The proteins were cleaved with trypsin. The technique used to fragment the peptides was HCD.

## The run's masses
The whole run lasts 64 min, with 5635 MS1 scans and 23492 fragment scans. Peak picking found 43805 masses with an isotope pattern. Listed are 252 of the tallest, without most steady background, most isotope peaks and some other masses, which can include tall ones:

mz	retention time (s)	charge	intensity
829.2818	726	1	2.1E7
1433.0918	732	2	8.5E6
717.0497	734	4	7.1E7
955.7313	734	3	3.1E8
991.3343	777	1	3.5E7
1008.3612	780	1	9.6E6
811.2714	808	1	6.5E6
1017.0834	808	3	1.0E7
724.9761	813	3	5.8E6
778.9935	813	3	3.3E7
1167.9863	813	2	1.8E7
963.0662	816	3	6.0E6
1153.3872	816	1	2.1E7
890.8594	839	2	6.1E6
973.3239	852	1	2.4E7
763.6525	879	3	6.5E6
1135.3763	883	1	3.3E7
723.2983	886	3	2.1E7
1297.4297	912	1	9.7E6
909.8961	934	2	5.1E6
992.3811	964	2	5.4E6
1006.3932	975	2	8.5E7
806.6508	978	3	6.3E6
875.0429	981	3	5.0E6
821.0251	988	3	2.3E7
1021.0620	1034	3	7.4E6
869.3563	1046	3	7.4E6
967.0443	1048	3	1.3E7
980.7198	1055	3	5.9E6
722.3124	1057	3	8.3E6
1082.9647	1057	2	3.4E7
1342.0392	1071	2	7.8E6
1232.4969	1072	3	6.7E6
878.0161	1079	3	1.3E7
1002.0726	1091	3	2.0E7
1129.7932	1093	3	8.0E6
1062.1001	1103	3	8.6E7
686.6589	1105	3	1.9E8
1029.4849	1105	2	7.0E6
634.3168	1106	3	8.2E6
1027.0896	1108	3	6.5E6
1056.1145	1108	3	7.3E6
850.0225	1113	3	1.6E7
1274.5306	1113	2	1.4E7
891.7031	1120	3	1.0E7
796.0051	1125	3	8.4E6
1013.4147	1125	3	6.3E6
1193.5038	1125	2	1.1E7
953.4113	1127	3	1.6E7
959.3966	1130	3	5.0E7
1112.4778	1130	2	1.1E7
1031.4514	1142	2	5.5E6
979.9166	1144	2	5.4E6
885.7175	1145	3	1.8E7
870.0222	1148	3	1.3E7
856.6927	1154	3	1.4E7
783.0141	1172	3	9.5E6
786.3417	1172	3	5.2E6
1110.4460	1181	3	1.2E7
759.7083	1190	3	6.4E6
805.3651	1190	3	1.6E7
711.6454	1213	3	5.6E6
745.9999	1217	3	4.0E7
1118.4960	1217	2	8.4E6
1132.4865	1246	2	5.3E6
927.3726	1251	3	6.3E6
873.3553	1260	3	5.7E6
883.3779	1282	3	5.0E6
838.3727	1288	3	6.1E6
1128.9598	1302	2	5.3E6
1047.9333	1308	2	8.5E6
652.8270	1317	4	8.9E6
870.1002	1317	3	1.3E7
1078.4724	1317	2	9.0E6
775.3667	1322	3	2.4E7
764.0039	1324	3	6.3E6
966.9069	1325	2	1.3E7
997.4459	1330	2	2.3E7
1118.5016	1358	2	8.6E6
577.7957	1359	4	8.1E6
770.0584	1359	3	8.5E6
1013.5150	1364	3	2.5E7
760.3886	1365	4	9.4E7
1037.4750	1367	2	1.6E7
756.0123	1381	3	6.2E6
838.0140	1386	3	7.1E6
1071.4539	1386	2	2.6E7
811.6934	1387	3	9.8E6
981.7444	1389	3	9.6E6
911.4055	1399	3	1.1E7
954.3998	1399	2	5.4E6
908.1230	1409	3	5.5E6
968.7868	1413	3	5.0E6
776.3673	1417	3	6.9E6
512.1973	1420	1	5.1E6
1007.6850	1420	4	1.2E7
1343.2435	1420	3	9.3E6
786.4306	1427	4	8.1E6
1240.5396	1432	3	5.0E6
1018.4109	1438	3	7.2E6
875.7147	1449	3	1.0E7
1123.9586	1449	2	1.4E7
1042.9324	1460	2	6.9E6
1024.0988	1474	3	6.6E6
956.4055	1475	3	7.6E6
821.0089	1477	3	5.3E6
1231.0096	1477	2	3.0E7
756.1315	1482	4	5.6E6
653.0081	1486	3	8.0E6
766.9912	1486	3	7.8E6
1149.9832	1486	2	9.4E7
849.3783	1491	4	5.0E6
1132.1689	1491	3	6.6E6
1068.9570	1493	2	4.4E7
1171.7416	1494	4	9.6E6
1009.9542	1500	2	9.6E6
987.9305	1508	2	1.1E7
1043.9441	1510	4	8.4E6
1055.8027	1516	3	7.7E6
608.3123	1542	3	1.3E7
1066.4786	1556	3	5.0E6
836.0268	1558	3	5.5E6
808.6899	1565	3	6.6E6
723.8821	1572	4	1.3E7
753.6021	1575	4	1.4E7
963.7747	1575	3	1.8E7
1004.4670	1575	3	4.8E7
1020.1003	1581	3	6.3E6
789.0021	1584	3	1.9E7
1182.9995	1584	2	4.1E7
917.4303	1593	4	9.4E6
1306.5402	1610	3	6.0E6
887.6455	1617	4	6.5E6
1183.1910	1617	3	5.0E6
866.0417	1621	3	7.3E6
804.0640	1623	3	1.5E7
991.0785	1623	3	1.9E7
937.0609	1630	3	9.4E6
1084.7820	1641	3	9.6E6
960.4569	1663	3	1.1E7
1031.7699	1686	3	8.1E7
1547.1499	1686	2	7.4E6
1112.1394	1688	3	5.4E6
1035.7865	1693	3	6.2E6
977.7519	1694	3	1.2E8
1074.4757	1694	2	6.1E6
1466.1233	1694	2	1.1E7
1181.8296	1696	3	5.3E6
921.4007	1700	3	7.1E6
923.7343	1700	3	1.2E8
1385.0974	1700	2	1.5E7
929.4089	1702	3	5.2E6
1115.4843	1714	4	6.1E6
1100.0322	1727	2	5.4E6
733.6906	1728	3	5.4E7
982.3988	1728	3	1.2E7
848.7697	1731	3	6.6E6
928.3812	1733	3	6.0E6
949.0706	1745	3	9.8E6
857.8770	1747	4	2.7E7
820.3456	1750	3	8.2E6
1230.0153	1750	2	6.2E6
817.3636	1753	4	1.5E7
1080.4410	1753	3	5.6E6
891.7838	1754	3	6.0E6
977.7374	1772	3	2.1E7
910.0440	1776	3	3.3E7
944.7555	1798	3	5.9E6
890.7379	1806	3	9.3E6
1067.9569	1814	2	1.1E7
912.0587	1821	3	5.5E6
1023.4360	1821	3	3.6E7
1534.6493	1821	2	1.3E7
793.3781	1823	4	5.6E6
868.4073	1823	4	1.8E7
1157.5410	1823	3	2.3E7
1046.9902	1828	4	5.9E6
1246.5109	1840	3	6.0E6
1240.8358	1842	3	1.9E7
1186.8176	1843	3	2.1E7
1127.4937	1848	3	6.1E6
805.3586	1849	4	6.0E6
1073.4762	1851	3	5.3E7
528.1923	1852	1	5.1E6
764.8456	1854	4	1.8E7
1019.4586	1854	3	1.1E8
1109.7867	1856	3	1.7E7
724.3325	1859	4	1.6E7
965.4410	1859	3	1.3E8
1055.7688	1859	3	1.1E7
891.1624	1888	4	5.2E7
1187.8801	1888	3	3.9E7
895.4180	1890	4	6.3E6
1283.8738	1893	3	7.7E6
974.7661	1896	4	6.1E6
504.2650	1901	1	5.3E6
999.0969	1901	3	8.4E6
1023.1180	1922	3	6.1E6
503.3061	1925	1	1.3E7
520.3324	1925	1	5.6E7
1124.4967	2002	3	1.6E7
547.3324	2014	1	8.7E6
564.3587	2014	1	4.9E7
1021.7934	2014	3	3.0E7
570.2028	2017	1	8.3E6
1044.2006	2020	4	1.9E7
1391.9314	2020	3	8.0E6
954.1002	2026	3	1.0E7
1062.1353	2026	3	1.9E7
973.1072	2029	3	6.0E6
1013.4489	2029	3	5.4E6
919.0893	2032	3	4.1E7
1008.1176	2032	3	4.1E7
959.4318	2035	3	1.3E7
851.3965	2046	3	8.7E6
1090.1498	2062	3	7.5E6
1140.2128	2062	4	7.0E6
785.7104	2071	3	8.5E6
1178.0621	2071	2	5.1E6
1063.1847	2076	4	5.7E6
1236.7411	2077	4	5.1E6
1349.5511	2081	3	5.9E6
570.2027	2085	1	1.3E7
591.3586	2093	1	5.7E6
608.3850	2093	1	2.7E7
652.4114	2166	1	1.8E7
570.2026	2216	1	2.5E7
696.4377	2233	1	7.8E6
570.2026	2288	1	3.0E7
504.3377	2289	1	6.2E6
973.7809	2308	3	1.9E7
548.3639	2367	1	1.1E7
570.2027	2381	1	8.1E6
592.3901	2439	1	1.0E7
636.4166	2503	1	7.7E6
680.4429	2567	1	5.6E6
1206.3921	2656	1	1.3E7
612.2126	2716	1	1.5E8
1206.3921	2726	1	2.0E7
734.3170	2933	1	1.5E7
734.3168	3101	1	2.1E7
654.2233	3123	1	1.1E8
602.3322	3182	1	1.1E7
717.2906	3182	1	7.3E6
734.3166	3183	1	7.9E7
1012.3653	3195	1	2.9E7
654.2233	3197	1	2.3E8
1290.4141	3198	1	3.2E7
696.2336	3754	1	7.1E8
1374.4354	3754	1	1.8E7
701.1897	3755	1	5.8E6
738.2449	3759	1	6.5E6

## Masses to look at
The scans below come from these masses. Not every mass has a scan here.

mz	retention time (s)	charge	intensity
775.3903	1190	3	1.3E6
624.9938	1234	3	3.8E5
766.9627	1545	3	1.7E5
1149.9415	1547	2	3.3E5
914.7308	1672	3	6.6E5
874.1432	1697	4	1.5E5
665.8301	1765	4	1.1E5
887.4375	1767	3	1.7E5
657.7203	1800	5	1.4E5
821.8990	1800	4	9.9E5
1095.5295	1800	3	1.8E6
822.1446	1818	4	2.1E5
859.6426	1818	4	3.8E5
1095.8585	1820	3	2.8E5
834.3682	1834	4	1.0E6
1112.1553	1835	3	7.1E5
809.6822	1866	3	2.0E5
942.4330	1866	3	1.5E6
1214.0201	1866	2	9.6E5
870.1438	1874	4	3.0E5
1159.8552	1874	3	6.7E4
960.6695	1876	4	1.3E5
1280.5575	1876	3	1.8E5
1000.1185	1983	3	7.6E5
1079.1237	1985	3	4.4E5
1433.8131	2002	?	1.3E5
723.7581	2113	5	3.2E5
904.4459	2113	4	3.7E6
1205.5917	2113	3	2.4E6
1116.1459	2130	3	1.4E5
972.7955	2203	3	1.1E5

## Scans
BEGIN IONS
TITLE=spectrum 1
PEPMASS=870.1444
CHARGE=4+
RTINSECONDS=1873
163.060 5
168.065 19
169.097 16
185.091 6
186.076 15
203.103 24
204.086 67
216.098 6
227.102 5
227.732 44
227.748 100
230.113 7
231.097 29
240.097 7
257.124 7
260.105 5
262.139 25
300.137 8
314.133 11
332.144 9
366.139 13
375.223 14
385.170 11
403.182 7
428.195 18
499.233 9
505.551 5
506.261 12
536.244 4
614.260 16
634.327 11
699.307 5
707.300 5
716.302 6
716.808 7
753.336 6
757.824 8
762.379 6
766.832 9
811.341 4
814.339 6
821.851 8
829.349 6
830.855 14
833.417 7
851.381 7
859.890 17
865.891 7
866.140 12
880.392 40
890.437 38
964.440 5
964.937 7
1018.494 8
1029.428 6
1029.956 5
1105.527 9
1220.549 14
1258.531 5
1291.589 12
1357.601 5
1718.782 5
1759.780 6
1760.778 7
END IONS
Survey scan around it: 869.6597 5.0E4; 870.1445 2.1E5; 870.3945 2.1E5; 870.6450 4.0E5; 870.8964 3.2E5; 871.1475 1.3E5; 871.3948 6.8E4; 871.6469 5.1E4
Matches:
- TETAPETHAYDSQTQVPAMQADSQGAQQMLDK (99%)
Peaks accounted for: 262.139 [y2]; 375.223 [y3]; 506.261 [y4]; 634.327 [y5]; 762.379 [y6]; 833.417 [y7]; 890.437 [y8]; 1018.494 [y9]; 1105.527 [y10]; 1220.549 [y11]; 1291.589 [y12]; 1718.782 [y16]; 859.890 [y16^2]; 231.097 [b2]; 332.144 [b3]; 403.182 [b4]; 716.302 [b13^2]; 766.832 [b14^2]; 830.855 [b15^2]; 1759.780 [b16]; 880.392 [b16^2]; 964.440 [b18^2]; 1029.956 [b19^2]; 851.381 [y16-NH3^2]; 964.937 [y18-NH3^2]; 314.133 [b3-H2O]; 385.170 [b4-H2O]; 707.300 [b13-H2O^2]; 757.824 [b14-H2O^2]; 821.851 [b15-H2O^2]; 203.103 [a2]; 865.891 [precursor-NH3^4]; 169.097 [internal AP]; 216.098 [internal SQ]; 227.102 [internal PE]; 230.113 [internal QT]; 257.124 [internal QQ]; 260.105 [internal MQ]; 300.137 [internal PAM]; 428.195 [internal PAMQ]; 499.233 [internal PAMQA]; 536.244 [internal PETHA]; 614.260 [internal PAMQAD]; 699.307 [internal PETHAY]; 716.808 [b13^2 13C]; 866.140 [precursor-NH3^4 13C]; 1760.778 [b16 13C]

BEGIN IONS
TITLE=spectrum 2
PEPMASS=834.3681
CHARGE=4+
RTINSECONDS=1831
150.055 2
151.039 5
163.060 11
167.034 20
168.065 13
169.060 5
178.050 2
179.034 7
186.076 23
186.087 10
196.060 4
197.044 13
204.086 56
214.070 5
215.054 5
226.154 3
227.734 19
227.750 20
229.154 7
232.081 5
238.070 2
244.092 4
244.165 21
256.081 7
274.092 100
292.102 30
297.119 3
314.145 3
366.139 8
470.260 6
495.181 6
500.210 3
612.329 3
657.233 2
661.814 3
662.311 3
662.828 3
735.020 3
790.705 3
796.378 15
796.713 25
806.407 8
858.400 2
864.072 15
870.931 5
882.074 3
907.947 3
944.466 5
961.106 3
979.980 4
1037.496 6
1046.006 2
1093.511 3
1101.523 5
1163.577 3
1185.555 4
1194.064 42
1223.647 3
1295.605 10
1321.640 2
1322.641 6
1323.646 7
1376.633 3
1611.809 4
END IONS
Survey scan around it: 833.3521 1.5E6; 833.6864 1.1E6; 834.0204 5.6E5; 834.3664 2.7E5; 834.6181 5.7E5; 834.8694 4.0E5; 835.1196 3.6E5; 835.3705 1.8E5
Matches:
- GQQDAFEGTTEGPRPQAFPEPK + O-linked sugar of composition HexNAc1Hex1NeuAc2 (+947.323 Da) (site open) (90%)
Peaks accounted for: 244.165 [y2]; 470.260 [y4]; 1223.647 [y11]; 612.329 [y11^2]; 1611.809 [y15]; 806.407 [y15^2]; 870.931 [y16^2]; 944.466 [y17^2]; 979.980 [y18^2]; 1037.496 [y19^2]; 1101.523 [y20^2]; 186.087 [b2]; 314.145 [b3]; 500.210 [b5]; 226.154 [y2-H2O]; 169.060 [b2-NH3]; 297.119 [b3-NH3]; 168.065 [ox HexNAc-2H2O]; 186.076 [ox HexNAc-H2O]; 204.086 [ox HexNAc]; 274.092 [ox NeuAc-H2O]; 292.102 [ox NeuAc]; 366.139 [ox HexHexNAc]; 657.233 [ox HexHexNAcNeuAc]; 796.378 [Y0^3]; 864.072 [Y1^3]; 1194.064 [Y0^2]; 1295.605 [Y1^2]; 244.092 [internal QD]; 796.713 [Y0^3 13C]

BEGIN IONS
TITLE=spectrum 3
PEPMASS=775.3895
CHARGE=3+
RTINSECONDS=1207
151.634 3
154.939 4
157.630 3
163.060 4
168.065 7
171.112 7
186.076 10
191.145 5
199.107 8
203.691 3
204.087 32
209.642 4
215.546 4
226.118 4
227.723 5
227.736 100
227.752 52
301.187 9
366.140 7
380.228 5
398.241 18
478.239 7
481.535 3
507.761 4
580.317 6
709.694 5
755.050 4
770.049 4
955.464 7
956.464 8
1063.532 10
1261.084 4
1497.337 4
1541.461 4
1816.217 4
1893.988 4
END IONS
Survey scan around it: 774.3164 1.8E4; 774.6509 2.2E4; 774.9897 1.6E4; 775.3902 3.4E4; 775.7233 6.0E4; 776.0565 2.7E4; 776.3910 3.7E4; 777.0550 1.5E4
Matches:
- TPPQRPAPQGGPGQPQGM(ox)QPPGK (60%)
Peaks accounted for: 301.187 [y3]; 398.241 [y4]; 955.464 [y9]; 478.239 [y9^2]; 1063.532 [y21^2]; 199.107 [b2]; 580.317 [b5]; 380.228 [y4-H2O]; 171.112 [a2]; 956.464 [y9 13C]

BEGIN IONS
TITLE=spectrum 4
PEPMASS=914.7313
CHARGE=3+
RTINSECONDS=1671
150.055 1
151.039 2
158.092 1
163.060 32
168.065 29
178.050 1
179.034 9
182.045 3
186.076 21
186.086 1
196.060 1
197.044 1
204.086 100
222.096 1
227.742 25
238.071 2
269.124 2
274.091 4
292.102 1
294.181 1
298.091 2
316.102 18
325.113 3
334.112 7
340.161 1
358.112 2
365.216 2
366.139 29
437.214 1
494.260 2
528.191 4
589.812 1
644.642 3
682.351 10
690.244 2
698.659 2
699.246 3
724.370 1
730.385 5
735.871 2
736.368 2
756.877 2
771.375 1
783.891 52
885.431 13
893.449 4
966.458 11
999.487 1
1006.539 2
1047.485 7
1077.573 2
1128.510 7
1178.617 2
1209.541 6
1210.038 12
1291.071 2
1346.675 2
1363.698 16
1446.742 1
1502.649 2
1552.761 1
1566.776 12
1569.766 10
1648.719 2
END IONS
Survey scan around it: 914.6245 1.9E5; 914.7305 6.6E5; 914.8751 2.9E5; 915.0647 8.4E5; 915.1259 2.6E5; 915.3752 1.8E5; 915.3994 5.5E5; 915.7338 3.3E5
Matches:
- NATALYHVEAFK plus an N-glycan near 1378 Da; its composition is open (90%)
Peaks accounted for: 294.181 [y2]; 365.216 [y3]; 494.260 [y4]; 730.385 [y6]; 893.449 [y7]; 1006.539 [y8]; 1077.573 [y9]; 1178.617 [y10]; 589.812 [y10^2]; 186.086 [b2]; 771.375 [b7]; 999.487 [b9]; 269.124 [b3-H2O]; 340.161 [b4-H2O]; 158.092 [a2]; 168.065 [ox HexNAc-2H2O]; 186.076 [ox HexNAc-H2O]; 204.086 [ox HexNAc]; 366.139 [ox HexHexNAc]; 528.191 [ox Hex2HexNAc]; 644.642 [Y3^3]; 682.351 [Y0^2]; 698.659 [Y4^3]; 783.891 [Y1^2]; 885.431 [Y2^2]; 966.458 [Y3^2]; 1047.485 [Y4^2]; 1128.510 [Y5^2]; 1363.698 [Y0]; 1566.776 [Y1]; 437.214 [internal HVEA]

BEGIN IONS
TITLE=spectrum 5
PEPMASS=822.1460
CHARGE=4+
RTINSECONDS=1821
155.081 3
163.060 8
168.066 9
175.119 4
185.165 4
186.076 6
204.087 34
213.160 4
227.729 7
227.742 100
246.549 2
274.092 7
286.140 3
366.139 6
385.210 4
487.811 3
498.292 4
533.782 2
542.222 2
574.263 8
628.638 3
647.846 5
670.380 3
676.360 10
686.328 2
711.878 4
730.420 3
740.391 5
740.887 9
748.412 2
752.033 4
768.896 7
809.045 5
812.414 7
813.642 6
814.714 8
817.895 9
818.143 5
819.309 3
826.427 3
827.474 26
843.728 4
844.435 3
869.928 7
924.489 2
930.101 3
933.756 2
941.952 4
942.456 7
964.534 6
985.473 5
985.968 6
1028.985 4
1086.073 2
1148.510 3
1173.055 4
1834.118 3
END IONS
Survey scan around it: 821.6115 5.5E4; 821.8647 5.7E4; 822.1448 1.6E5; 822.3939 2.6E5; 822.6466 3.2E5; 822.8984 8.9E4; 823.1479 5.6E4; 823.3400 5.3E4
Matches:
- VLDGLTASSPGSGSSSGSN(deam)SGGAGSGSVHPGGTAGVLR (98%)
Peaks accounted for: 175.119 [y1]; 730.420 [y8]; 827.474 [y9]; 964.534 [y10]; 647.846 [y14^2]; 676.360 [y15^2]; 711.878 [y16^2]; 740.391 [y17^2]; 768.896 [y18^2]; 812.414 [y19^2]; 869.928 [y20^2]; 941.952 [y22^2]; 985.473 [y23^2]; 1028.985 [y24^2]; 686.328 [y24^3]; 1173.055 [y28^2]; 814.714 [y29^3]; 843.728 [y30^3]; 930.101 [y33^3]; 213.160 [b2]; 385.210 [b4]; 498.292 [b5]; 670.380 [b7]; 844.435 [b9]; 826.427 [b9-H2O]; 185.165 [a2]; 817.895 [precursor-NH3^4]; 286.140 [internal LDG]; 740.887 [y17^2 13C]; 818.143 [precursor-NH3^4 13C]; 942.456 [y22^2 13C]; 985.968 [y23^2 13C]

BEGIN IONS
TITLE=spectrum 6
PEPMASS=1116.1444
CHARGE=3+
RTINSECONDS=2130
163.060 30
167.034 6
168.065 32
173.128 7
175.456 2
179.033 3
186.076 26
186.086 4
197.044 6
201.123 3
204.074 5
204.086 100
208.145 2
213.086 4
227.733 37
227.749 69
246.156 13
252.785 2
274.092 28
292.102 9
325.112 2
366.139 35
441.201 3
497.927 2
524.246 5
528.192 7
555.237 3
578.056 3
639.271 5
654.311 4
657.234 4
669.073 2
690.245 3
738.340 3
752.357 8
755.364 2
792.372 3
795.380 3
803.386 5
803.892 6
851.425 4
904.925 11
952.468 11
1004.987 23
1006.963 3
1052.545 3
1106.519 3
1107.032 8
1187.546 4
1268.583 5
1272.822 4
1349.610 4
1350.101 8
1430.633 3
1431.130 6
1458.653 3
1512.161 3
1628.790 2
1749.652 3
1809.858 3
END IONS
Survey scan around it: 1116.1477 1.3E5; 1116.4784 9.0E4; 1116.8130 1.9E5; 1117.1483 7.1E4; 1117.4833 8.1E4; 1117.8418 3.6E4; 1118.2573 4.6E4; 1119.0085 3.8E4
Matches: no confident match

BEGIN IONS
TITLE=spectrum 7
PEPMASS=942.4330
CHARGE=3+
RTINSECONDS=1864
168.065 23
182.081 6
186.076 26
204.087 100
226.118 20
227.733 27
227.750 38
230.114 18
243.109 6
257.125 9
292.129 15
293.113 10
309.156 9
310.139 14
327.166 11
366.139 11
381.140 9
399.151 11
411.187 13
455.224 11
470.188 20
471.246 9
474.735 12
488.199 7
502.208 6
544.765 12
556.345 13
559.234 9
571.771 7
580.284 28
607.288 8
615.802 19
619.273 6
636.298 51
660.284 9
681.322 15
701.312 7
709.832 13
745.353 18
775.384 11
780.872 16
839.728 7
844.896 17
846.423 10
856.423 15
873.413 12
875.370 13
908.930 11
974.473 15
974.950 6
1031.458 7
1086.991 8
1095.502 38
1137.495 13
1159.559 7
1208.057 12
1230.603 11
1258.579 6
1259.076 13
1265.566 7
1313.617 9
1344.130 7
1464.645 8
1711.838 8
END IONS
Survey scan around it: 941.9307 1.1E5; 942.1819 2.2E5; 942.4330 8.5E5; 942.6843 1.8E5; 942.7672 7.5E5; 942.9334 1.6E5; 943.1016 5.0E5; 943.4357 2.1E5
Matches:
- ARC(cam)VAESTAVC(cam)RAQGDPHYTTFDGR (60%)
Peaks accounted for: 1265.566 [y11]; 1464.645 [y13]; 681.322 [b12^2]; 780.872 [b14^2]; 186.076 [b3-NH3^2]; 974.950 [b18-H2O^2]

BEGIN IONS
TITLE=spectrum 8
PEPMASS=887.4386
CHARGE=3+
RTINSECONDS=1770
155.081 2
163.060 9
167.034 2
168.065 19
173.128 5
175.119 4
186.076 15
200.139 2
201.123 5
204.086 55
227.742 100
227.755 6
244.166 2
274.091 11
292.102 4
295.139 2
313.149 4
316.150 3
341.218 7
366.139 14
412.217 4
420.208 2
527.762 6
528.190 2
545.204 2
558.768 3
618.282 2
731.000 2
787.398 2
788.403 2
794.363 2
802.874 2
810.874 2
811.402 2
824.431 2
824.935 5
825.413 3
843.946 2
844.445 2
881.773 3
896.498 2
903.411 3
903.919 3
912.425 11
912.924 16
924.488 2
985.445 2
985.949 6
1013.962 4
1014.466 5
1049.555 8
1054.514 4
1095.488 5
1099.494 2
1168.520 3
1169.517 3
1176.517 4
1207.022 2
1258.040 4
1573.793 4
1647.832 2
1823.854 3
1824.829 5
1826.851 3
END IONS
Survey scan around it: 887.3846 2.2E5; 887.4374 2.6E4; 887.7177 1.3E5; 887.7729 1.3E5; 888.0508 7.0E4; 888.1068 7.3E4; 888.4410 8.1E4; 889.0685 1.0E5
Matches:
- SLDSC(cam)PSQVLPQDGQVTATHPTPPK (90%)
Peaks accounted for: 244.166 [y2]; 341.218 [y3]; 1573.793 [y15]; 787.398 [y15^2]; 843.946 [y16^2]; 1049.555 [y20^2]; 201.123 [b2]; 316.150 [b3]; 545.204 [b5-H2O]; 173.128 [a2]; 844.445 [y16^2 13C]

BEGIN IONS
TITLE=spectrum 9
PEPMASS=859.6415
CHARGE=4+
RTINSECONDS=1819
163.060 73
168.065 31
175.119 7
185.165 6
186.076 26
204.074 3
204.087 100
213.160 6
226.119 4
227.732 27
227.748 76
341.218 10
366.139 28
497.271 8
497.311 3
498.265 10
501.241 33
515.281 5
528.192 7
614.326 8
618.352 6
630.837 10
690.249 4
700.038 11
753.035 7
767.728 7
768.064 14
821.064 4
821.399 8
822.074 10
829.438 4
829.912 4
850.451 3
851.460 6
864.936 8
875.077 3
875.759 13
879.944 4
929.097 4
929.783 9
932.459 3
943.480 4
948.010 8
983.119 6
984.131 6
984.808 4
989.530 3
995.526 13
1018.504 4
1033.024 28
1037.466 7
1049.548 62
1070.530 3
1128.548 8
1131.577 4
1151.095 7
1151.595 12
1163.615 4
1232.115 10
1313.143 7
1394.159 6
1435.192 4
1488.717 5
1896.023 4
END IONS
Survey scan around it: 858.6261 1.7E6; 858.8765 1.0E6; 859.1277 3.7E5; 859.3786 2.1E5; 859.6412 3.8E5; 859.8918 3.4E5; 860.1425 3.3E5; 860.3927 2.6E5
Matches:
- LVQVGIYN(HexNAc2Hex7)GTHVIPNDR (90%)
Peaks accounted for: 175.119 [y1]; 501.241 [y4]; 614.326 [y5]; 850.451 [y7]; 213.160 [b2]; 341.218 [b3]; 497.311 [b5]; 185.165 [a2]; 168.065 [ox HexNAc-2H2O]; 186.076 [ox HexNAc-H2O]; 204.087 [ox HexNAc]; 366.139 [ox HexHexNAc]; 528.192 [ox Hex2HexNAc]; 700.038 [Y1^3]; 767.728 [Y2^3]; 875.759 [Y4^3]; 929.783 [Y5^3]; 948.010 [Y0^2]; 1049.548 [Y1^2]; 1151.095 [Y2^2]; 1232.115 [Y3^2]; 1313.143 [Y4^2]; 1394.159 [Y5^2]; 768.064 [Y2^3 13C]; 1151.595 [Y2^2 13C]

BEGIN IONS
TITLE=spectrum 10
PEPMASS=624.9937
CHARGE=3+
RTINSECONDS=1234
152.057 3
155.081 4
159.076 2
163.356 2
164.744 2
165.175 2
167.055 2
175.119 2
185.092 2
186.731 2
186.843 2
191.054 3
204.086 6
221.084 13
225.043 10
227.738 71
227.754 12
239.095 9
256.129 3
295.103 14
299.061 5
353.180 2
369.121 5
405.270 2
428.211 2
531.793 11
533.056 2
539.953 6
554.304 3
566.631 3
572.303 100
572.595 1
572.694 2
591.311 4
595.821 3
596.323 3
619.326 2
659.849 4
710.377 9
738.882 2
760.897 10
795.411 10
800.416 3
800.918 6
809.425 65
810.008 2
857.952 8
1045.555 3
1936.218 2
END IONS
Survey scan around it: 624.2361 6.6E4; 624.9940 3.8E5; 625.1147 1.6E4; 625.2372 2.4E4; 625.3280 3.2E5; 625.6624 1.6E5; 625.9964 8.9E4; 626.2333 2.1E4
Matches:
- ASPPTLTSATASPTATATAR (90%)
Peaks accounted for: 175.119 [y1]; 710.377 [y15^2]; 760.897 [y16^2]; 809.425 [y17^2]; 539.953 [y17^3]; 857.952 [y18^2]; 572.303 [y18^3]; 159.076 [b2]; 256.129 [b3]; 353.180 [b4]; 800.416 [y17-H2O^2]; 800.918 [y17-NH3^2]

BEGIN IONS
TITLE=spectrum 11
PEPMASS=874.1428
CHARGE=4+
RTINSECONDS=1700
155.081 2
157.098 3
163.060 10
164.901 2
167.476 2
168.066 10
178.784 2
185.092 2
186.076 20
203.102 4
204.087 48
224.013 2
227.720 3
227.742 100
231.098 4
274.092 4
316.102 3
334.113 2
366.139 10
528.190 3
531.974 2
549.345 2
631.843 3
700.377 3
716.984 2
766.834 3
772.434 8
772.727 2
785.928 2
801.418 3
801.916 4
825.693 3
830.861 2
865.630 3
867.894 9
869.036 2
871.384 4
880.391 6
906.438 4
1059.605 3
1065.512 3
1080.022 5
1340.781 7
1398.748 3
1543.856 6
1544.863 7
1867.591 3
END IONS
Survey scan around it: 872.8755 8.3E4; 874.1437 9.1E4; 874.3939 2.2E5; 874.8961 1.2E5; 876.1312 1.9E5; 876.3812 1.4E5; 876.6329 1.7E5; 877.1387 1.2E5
Relative to scan 1, the neutral mass is about 15.99 Da heavier. Recurring here: scan 1's b2, b14^2, b15^2 and b16^2. Shifted by that mass, divided by the ion's charge: that scan's y8 to 906.438, y16^2 to 867.894.
Matches:
- TETAPETHAYDSQTQVPAMQADSQGAQQM(ox)LDK (60%)
Peaks accounted for: 906.438 [y8]; 867.894 [y16^2]; 231.098 [b2]; 766.834 [b14^2]; 830.861 [b15^2]; 880.391 [b16^2]; 871.384 [b16-H2O^2]; 203.102 [a2]

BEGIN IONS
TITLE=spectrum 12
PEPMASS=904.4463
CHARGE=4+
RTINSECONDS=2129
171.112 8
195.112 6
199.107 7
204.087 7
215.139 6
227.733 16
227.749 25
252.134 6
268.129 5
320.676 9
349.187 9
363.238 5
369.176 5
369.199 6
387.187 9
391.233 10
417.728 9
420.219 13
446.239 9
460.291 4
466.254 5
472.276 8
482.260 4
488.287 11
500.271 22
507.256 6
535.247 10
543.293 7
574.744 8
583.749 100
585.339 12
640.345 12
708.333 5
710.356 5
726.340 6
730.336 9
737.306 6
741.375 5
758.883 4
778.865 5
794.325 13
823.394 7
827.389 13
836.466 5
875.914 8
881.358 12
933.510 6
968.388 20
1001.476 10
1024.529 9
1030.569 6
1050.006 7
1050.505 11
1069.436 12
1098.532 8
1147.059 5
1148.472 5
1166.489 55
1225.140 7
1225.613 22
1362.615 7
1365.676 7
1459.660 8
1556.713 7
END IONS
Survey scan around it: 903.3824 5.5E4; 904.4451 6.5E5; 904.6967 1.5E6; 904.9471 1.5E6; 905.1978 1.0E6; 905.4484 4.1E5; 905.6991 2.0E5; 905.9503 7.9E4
Matches:
- ELSGLPSGPSVGSGPPPPPPGPPPPPVPTSSGSDDSASR (99%)
Peaks accounted for: 420.219 [y4]; 535.247 [y5]; 268.129 [y5^2]; 737.306 [y7]; 794.325 [y8]; 881.358 [y9]; 968.388 [y10]; 1069.436 [y11]; 1166.489 [y12]; 583.749 [y12^2]; 1362.615 [y14]; 1459.660 [y15]; 730.336 [y15^2]; 1556.713 [y16]; 778.865 [y16^2]; 827.389 [y17^2]; 875.914 [y18^2]; 1001.476 [y21^2]; 1050.006 [y22^2]; 1098.532 [y23^2]; 1147.059 [y24^2]; 387.187 [b4]; 500.271 [b5]; 741.375 [b8]; 1024.529 [b11]; 1225.613 [b14]; 1148.472 [y12-H2O]; 574.744 [y12-H2O^2]; 369.176 [b4-H2O]; 482.260 [b5-H2O]; 215.139 [a2]; 472.276 [a5]; 171.112 [internal GL]; 195.112 [internal PP]; 199.107 [internal PT]; 252.134 [internal GPP]; 349.187 [internal GPPP]; 391.233 [internal PPPV]; 446.239 [internal PPPPG]; 488.287 [internal PPPPV]; 543.293 [internal PPPPPG]; 585.339 [internal PPPPPV]; 1050.505 [y22^2 13C]

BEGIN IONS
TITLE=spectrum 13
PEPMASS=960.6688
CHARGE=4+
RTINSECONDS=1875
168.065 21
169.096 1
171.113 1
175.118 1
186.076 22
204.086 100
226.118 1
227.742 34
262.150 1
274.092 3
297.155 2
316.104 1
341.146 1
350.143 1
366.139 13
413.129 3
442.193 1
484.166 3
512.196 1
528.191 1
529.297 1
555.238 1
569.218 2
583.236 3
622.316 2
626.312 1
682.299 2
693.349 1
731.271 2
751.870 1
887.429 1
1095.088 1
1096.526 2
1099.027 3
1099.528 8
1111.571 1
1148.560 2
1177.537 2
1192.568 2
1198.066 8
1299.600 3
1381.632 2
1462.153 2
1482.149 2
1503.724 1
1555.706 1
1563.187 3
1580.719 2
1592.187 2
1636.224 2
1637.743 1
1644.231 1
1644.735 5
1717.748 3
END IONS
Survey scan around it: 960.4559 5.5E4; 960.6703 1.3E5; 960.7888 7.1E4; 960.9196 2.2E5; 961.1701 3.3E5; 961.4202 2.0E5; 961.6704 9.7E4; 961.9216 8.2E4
Matches:
- TPAGDLAFNQC(cam)PLNATGTTSR with an N-glycan of composition HexNAc5Hex3Fuc1 (+1647.613 Da) (unlocalised) (90%)
Peaks accounted for: 175.118 [y1]; 262.150 [y2]; 622.316 [y6]; 693.349 [y7]; 1637.743 [y15]; 442.193 [b5]; 626.312 [b7]; 887.429 [b9]; 171.113 [a2]; 168.065 [ox HexNAc-2H2O]; 186.076 [ox HexNAc-H2O]; 204.086 [ox HexNAc]; 366.139 [ox HexHexNAc]; 512.196 [ox HexHexNAcFuc]; 528.191 [ox Hex2HexNAc]; 1096.526 [Y0^2]; 1198.066 [Y1^2]; 1299.600 [Y2^2]; 169.096 [internal PA]; 226.118 [internal PAG]; 341.146 [internal PAGD]

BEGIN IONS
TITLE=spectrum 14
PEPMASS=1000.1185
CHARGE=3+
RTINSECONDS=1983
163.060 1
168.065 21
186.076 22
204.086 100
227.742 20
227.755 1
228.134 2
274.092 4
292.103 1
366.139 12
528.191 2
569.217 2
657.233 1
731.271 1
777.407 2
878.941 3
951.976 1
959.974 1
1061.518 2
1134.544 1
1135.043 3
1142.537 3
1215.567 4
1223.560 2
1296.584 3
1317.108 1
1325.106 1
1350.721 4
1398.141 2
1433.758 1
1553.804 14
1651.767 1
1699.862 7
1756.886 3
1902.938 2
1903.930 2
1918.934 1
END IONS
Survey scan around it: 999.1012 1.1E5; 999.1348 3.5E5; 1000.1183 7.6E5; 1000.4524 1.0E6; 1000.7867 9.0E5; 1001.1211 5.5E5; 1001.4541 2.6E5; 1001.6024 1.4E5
Matches: not identified

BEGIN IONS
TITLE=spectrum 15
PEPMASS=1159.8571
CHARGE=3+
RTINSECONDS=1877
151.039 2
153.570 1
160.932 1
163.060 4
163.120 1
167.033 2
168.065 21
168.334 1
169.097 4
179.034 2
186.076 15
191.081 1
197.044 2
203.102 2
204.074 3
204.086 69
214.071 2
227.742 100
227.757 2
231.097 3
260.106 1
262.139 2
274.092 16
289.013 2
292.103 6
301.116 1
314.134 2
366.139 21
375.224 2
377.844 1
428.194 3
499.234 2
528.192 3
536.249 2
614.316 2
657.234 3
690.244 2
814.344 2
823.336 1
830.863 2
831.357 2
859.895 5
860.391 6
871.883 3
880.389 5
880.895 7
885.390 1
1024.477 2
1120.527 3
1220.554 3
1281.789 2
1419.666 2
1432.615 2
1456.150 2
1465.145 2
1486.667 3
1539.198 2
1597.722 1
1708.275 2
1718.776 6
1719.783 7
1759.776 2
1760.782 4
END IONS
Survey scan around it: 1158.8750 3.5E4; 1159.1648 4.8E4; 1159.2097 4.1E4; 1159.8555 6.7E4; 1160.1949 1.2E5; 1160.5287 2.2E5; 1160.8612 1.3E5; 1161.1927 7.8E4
Same neutral mass as scan 1, in a different charge state and at about the same time. Recurring here: that scan's b15^2, b16, b16^2, y2, y3, y11, y16 and y16^2.
Matches:
- TETAPETHAYDSQTQVPAMQADSQGAQQMLDK (90%)
Peaks accounted for: 262.139 [y2]; 375.224 [y3]; 1220.554 [y11]; 1419.666 [y13]; 1718.776 [y16]; 859.895 [y16^2]; 231.097 [b2]; 830.863 [b15^2]; 1759.776 [b16]; 880.389 [b16^2]; 1486.667 [b28^2]; 314.134 [b3-H2O]; 871.883 [b16-NH3^2]; 203.102 [a2]; 860.391 [y16^2 13C]; 880.895 [b16^2 13C]; 1719.783 [y16 13C]; 1760.782 [b16 13C]

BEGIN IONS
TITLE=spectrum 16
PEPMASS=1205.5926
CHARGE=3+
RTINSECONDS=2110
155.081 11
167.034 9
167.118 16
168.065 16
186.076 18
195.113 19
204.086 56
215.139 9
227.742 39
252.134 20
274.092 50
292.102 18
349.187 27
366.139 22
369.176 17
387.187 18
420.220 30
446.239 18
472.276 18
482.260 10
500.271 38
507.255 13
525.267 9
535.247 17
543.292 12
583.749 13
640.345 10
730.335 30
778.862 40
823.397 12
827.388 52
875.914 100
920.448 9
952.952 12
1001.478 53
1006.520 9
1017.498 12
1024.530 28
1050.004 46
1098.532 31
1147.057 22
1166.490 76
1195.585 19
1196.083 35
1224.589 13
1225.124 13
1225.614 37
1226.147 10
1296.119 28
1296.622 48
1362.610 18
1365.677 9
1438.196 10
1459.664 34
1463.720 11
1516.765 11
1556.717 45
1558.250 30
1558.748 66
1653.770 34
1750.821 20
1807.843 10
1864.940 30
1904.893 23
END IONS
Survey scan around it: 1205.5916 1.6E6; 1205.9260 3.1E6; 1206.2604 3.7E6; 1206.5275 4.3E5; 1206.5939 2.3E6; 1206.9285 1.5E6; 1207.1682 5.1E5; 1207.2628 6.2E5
The same neutral mass as scan 12, at another charge and at about the same time. Recurring here: scan 12's y16, y16^2, y17^2, y18^2, y21^2, y22^2, y23^2 and y24^2.
Matches:
- ELSGLPSGPSVGSGPPPPPPGPPPPPVPTSSGSDDSASR (90%)
Peaks accounted for: 420.220 [y4]; 535.247 [y5]; 1166.490 [y12]; 583.749 [y12^2]; 1362.610 [y14]; 1459.664 [y15]; 730.335 [y15^2]; 1556.717 [y16]; 778.862 [y16^2]; 1653.770 [y17]; 827.388 [y17^2]; 1750.821 [y18]; 875.914 [y18^2]; 1807.843 [y19]; 1904.893 [y20]; 952.952 [y20^2]; 1001.478 [y21^2]; 1050.004 [y22^2]; 1098.532 [y23^2]; 1147.057 [y24^2]; 1195.585 [y25^2]; 1296.119 [y28^2]; 1558.250 [y34^2]; 387.187 [b4]; 500.271 [b5]; 1024.530 [b11]; 1225.614 [b14]; 1516.765 [b17]; 1864.940 [b21]; 369.176 [b4-H2O]; 482.260 [b5-H2O]; 1006.520 [b11-H2O]; 215.139 [a2]; 472.276 [a5]; 155.081 [internal GP]; 167.118 [internal PP-CO]; 195.113 [internal PP]; 252.134 [internal GPP]; 349.187 [internal GPPP]; 446.239 [internal PPPPG]; 525.267 [internal PSGPSV]; 543.292 [internal PPPPPG]; 1196.083 [y25^2 13C]; 1296.622 [y28^2 13C]; 1558.748 [y34^2 13C]

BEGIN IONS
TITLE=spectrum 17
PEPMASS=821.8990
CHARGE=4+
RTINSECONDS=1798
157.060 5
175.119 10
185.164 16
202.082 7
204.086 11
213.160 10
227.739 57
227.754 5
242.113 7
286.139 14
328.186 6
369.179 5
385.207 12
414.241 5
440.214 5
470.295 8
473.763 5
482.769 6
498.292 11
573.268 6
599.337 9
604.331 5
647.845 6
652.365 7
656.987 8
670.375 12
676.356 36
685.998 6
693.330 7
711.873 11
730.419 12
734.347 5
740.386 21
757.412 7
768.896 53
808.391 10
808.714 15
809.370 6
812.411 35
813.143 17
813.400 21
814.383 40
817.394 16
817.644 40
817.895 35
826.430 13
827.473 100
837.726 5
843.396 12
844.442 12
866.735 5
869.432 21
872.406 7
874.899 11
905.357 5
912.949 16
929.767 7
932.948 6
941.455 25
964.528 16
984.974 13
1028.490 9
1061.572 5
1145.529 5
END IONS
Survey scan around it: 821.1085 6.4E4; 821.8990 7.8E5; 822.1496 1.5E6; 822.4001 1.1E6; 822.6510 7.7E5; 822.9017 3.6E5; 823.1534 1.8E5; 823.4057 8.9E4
Compared with scan 5, the neutral mass is about 0.99 Da lighter. Shared peaks include that scan's y9, y10, y14^2, y15^2, y16^2, y17^2, y18^2 and y19^2. Shifted by that mass, divided by the ion's charge: that scan's y20^2 to 869.432, y22^2 to 941.455, y23^2 to 984.974, y24^2 to 1028.490, y24^3 to 685.998.
Matches:
- VLDGLTASSPGSGSSSGSNSGGAGSGSVHPGGTAGVLR (99%)
Peaks accounted for: 175.119 [y1]; 730.419 [y8]; 827.473 [y9]; 414.241 [y9^2]; 964.528 [y10]; 482.769 [y10^2]; 604.331 [y13^2]; 647.845 [y14^2]; 676.356 [y15^2]; 711.873 [y16^2]; 740.386 [y17^2]; 768.896 [y18^2]; 812.411 [y19^2]; 869.432 [y20^2]; 912.949 [y21^2]; 941.455 [y22^2]; 984.974 [y23^2]; 656.987 [y23^3]; 1028.490 [y24^2]; 685.998 [y24^3]; 814.383 [y29^3]; 843.396 [y30^3]; 872.406 [y31^3]; 929.767 [y33^3]; 213.160 [b2]; 328.186 [b3]; 385.207 [b4]; 498.292 [b5]; 599.337 [b6]; 670.375 [b7]; 757.412 [b8]; 844.442 [b9]; 473.763 [y10-H2O^2]; 932.948 [y22-NH3^2]; 652.365 [b7-H2O]; 826.430 [b9-H2O]; 185.164 [a2]; 470.295 [a5]; 817.394 [precursor-H2O^4]; 817.644 [precursor-NH3^4]; 202.082 [internal SN]; 242.113 [internal SPG]; 286.139 [internal LDG]; 817.895 [precursor-NH3^4 13C]

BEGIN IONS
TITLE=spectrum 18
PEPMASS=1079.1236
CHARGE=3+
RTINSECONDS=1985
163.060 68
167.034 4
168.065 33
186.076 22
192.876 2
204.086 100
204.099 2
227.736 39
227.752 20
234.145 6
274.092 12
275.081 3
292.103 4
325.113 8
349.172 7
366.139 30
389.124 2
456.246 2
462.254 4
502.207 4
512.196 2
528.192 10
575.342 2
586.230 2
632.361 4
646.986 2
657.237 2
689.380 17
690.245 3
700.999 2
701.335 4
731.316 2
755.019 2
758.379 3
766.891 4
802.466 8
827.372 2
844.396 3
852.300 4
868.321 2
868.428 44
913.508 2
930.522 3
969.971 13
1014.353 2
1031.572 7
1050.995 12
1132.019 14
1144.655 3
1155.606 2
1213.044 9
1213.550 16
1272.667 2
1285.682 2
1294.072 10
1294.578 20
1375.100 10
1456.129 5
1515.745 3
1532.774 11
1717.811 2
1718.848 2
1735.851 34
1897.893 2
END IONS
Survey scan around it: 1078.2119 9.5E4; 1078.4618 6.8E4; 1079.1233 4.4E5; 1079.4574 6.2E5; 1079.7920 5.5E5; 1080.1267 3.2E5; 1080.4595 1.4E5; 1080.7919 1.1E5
Matches:
- NC(cam)NLTQIGGLIDSK with an N-glycan of about 1703 Da, composition not settled (90%)
Peaks accounted for: 234.145 [y2]; 349.172 [y3]; 462.254 [y4]; 575.342 [y5]; 632.361 [y6]; 689.380 [y7]; 802.466 [y8]; 930.522 [y9]; 1031.572 [y10]; 1144.655 [y11]; 275.081 [b2]; 389.124 [b3]; 502.207 [b4]; 731.316 [b6]; 844.396 [b7]; 586.230 [b5-NH3]; 827.372 [b7-NH3]; 168.065 [ox HexNAc-2H2O]; 186.076 [ox HexNAc-H2O]; 204.086 [ox HexNAc]; 366.139 [ox HexHexNAc]; 528.192 [ox Hex2HexNAc]; 646.986 [Y2^3]; 700.999 [Y3^3]; 755.019 [Y4^3]; 766.891 [Y0^2]; 868.428 [Y1^2]; 969.971 [Y2^2]; 1050.995 [Y3^2]; 1132.019 [Y4^2]; 1213.044 [Y5^2]; 1532.774 [Y0]; 1735.851 [Y1]; 701.335 [Y3^3 13C]; 1213.550 [Y5^2 13C]

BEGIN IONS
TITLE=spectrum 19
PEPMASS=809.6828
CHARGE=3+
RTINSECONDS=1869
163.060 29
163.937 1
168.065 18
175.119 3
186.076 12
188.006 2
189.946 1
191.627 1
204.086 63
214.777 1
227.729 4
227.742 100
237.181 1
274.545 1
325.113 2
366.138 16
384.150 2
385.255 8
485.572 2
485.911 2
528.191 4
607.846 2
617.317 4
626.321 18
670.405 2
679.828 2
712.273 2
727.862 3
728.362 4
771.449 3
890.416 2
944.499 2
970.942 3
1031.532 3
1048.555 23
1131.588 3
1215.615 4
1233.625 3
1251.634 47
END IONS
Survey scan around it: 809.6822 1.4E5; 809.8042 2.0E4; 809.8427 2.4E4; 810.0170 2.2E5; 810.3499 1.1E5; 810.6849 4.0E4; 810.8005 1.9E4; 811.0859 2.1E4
Matches:
- N(HexNAc2Hex6)YTWVPIR (90%)
Peaks accounted for: 175.119 [y1]; 385.255 [y3]; 670.405 [y5]; 771.449 [y6]; 168.065 [ox HexNAc-2H2O]; 186.076 [ox HexNAc-H2O]; 204.086 [ox HexNAc]; 366.138 [ox HexHexNAc]; 485.572 [Y2^3]; 528.191 [ox Hex2HexNAc]; 626.321 [Y1^2]; 727.862 [Y2^2]; 970.942 [Y5^2]; 1048.555 [Y0]; 1251.634 [Y1]; 485.911 [Y2^3 13C]; 728.362 [Y2^2 13C]

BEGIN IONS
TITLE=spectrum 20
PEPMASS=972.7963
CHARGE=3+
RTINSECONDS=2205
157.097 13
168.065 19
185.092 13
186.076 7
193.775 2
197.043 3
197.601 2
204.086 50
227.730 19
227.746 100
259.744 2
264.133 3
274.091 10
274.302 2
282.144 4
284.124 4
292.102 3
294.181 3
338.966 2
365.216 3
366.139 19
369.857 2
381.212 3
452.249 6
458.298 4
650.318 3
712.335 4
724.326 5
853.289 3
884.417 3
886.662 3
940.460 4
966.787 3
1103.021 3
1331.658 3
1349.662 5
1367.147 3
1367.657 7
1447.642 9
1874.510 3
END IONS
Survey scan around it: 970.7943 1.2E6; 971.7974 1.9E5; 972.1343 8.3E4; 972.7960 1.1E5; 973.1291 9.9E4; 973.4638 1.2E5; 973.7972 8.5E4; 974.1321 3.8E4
Matches:
- SPPVAMETASTGVAAVPDALDHSSS(ph)PTLK (45%)
- SPPVAMETASTGVAAVPDALDHS(ph)SSPTLK (25%)
- SPPVAMETASTGVAAVPDALDHSS(ph)SPTLK (15%)
Positional isomers that this scan does not fully resolve.
Peaks accounted for (first sequence): 458.298 [y4]; 1447.642 [y13]; 724.326 [y13^2]; 185.092 [b2]; 282.144 [b3]; 381.212 [b4]; 452.249 [b5]; 712.335 [b7]; 884.417 [b9]; 1103.021 [b23^2]; 1349.662 [y13-H3PO4]; 264.133 [b3-H2O]; 157.097 [a2]; 966.787 [precursor-H2O^3]; 284.124 [internal PDA]; 294.181 [internal PPV]; 365.216 [internal PPVA]

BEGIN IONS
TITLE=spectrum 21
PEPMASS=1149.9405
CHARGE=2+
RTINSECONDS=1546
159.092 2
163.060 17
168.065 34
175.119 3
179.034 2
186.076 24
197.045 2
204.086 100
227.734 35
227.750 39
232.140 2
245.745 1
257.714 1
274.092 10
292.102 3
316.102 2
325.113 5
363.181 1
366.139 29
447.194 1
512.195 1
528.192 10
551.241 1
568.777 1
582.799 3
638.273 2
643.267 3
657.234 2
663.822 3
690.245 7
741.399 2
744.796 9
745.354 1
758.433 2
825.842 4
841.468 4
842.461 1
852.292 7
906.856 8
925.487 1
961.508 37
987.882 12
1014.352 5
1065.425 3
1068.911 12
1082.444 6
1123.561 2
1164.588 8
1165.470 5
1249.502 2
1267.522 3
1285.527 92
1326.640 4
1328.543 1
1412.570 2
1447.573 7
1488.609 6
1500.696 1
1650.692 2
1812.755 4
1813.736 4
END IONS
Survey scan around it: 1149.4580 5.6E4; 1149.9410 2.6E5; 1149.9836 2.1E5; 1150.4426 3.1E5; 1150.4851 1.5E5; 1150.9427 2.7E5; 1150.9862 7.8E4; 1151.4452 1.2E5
Matches:
- SGNWSGMMGR plus an N-glycan near 1216 Da; its composition is open (90%)
Peaks accounted for: 175.119 [y1]; 232.140 [y2]; 363.181 [y3]; 551.241 [y5]; 638.273 [y6]; 168.065 [ox HexNAc-2H2O]; 186.076 [ox HexNAc-H2O]; 204.086 [ox HexNAc]; 366.139 [ox HexHexNAc]; 528.192 [ox Hex2HexNAc]; 643.267 [Y1^2]; 906.856 [Y4^2]; 987.882 [Y5^2]; 1082.444 [Y0]; 1285.527 [Y1]; 1488.609 [Y2]; 159.092 [imm. W]

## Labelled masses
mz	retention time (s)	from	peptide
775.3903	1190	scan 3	TPPQRPAPQGGPGQPQGM(ox)QPPGK (uncertain)
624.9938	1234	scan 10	ASPPTLTSATASPTATATAR
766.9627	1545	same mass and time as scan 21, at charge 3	SGNWSGMMGR plus an N-glycan near 1216 Da; its composition is open
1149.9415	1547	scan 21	SGNWSGMMGR with an N-glycan of about 1216 Da, composition not settled
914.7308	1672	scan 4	NATALYHVEAFK, glycosylated (about 1378 Da of glycan, composition uncertain)
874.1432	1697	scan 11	TETAPETHAYDSQTQVPAMQADSQGAQQM(ox)LDK (uncertain)
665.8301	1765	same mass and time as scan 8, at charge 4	SLDSC(cam)PSQVLPQDGQVTATHPTPPK
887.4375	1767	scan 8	SLDSC(cam)PSQVLPQDGQVTATHPTPPK
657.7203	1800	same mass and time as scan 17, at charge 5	VLDGLTASSPGSGSSSGSNSGGAGSGSVHPGGTAGVLR
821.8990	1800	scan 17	VLDGLTASSPGSGSSSGSNSGGAGSGSVHPGGTAGVLR
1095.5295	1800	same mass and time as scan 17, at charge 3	VLDGLTASSPGSGSSSGSNSGGAGSGSVHPGGTAGVLR
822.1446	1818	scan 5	VLDGLTASSPGSGSSSGSN(deam)SGGAGSGSVHPGGTAGVLR
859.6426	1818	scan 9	LVQVGIYN(HexNAc2Hex7)GTHVIPNDR
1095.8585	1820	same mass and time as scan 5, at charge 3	VLDGLTASSPGSGSSSGSN(deam)SGGAGSGSVHPGGTAGVLR
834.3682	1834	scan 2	GQQDAFEGTTEGPRPQAFPEPK with O-linked sugar of composition HexNAc1Hex1NeuAc2 (+947.323 Da) (unlocalised)
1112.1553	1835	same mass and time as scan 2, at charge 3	GQQDAFEGTTEGPRPQAFPEPK + O-linked sugar of composition HexNAc1Hex1NeuAc2 (+947.323 Da) (site open)
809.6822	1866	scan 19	N(HexNAc2Hex6)YTWVPIR
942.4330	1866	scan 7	ARC(cam)VAESTAVC(cam)RAQGDPHYTTFDGR (uncertain)
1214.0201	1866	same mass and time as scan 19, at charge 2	N(HexNAc2Hex6)YTWVPIR
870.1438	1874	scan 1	TETAPETHAYDSQTQVPAMQADSQGAQQMLDK
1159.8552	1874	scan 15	TETAPETHAYDSQTQVPAMQADSQGAQQMLDK
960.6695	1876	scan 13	TPAGDLAFNQC(cam)PLNATGTTSR and an N-glycan of composition HexNAc5Hex3Fuc1 (+1647.613 Da), position not fixed by the fragments
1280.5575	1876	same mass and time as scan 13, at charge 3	TPAGDLAFNQC(cam)PLNATGTTSR, carrying an N-glycan of composition HexNAc5Hex3Fuc1 (+1647.613 Da) at an undetermined site
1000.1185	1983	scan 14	unknown
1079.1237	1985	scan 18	NC(cam)NLTQIGGLIDSK with an N-glycan of about 1703 Da, composition not settled
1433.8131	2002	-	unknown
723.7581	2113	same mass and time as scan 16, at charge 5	ELSGLPSGPSVGSGPPPPPPGPPPPPVPTSSGSDDSASR
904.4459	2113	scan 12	ELSGLPSGPSVGSGPPPPPPGPPPPPVPTSSGSDDSASR
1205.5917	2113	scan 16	ELSGLPSGPSVGSGPPPPPPGPPPPPVPTSSGSDDSASR
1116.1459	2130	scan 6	unknown
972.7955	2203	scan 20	SPPVAMETASTGVAAVPDALDHSSS(ph)PTLK (site uncertain)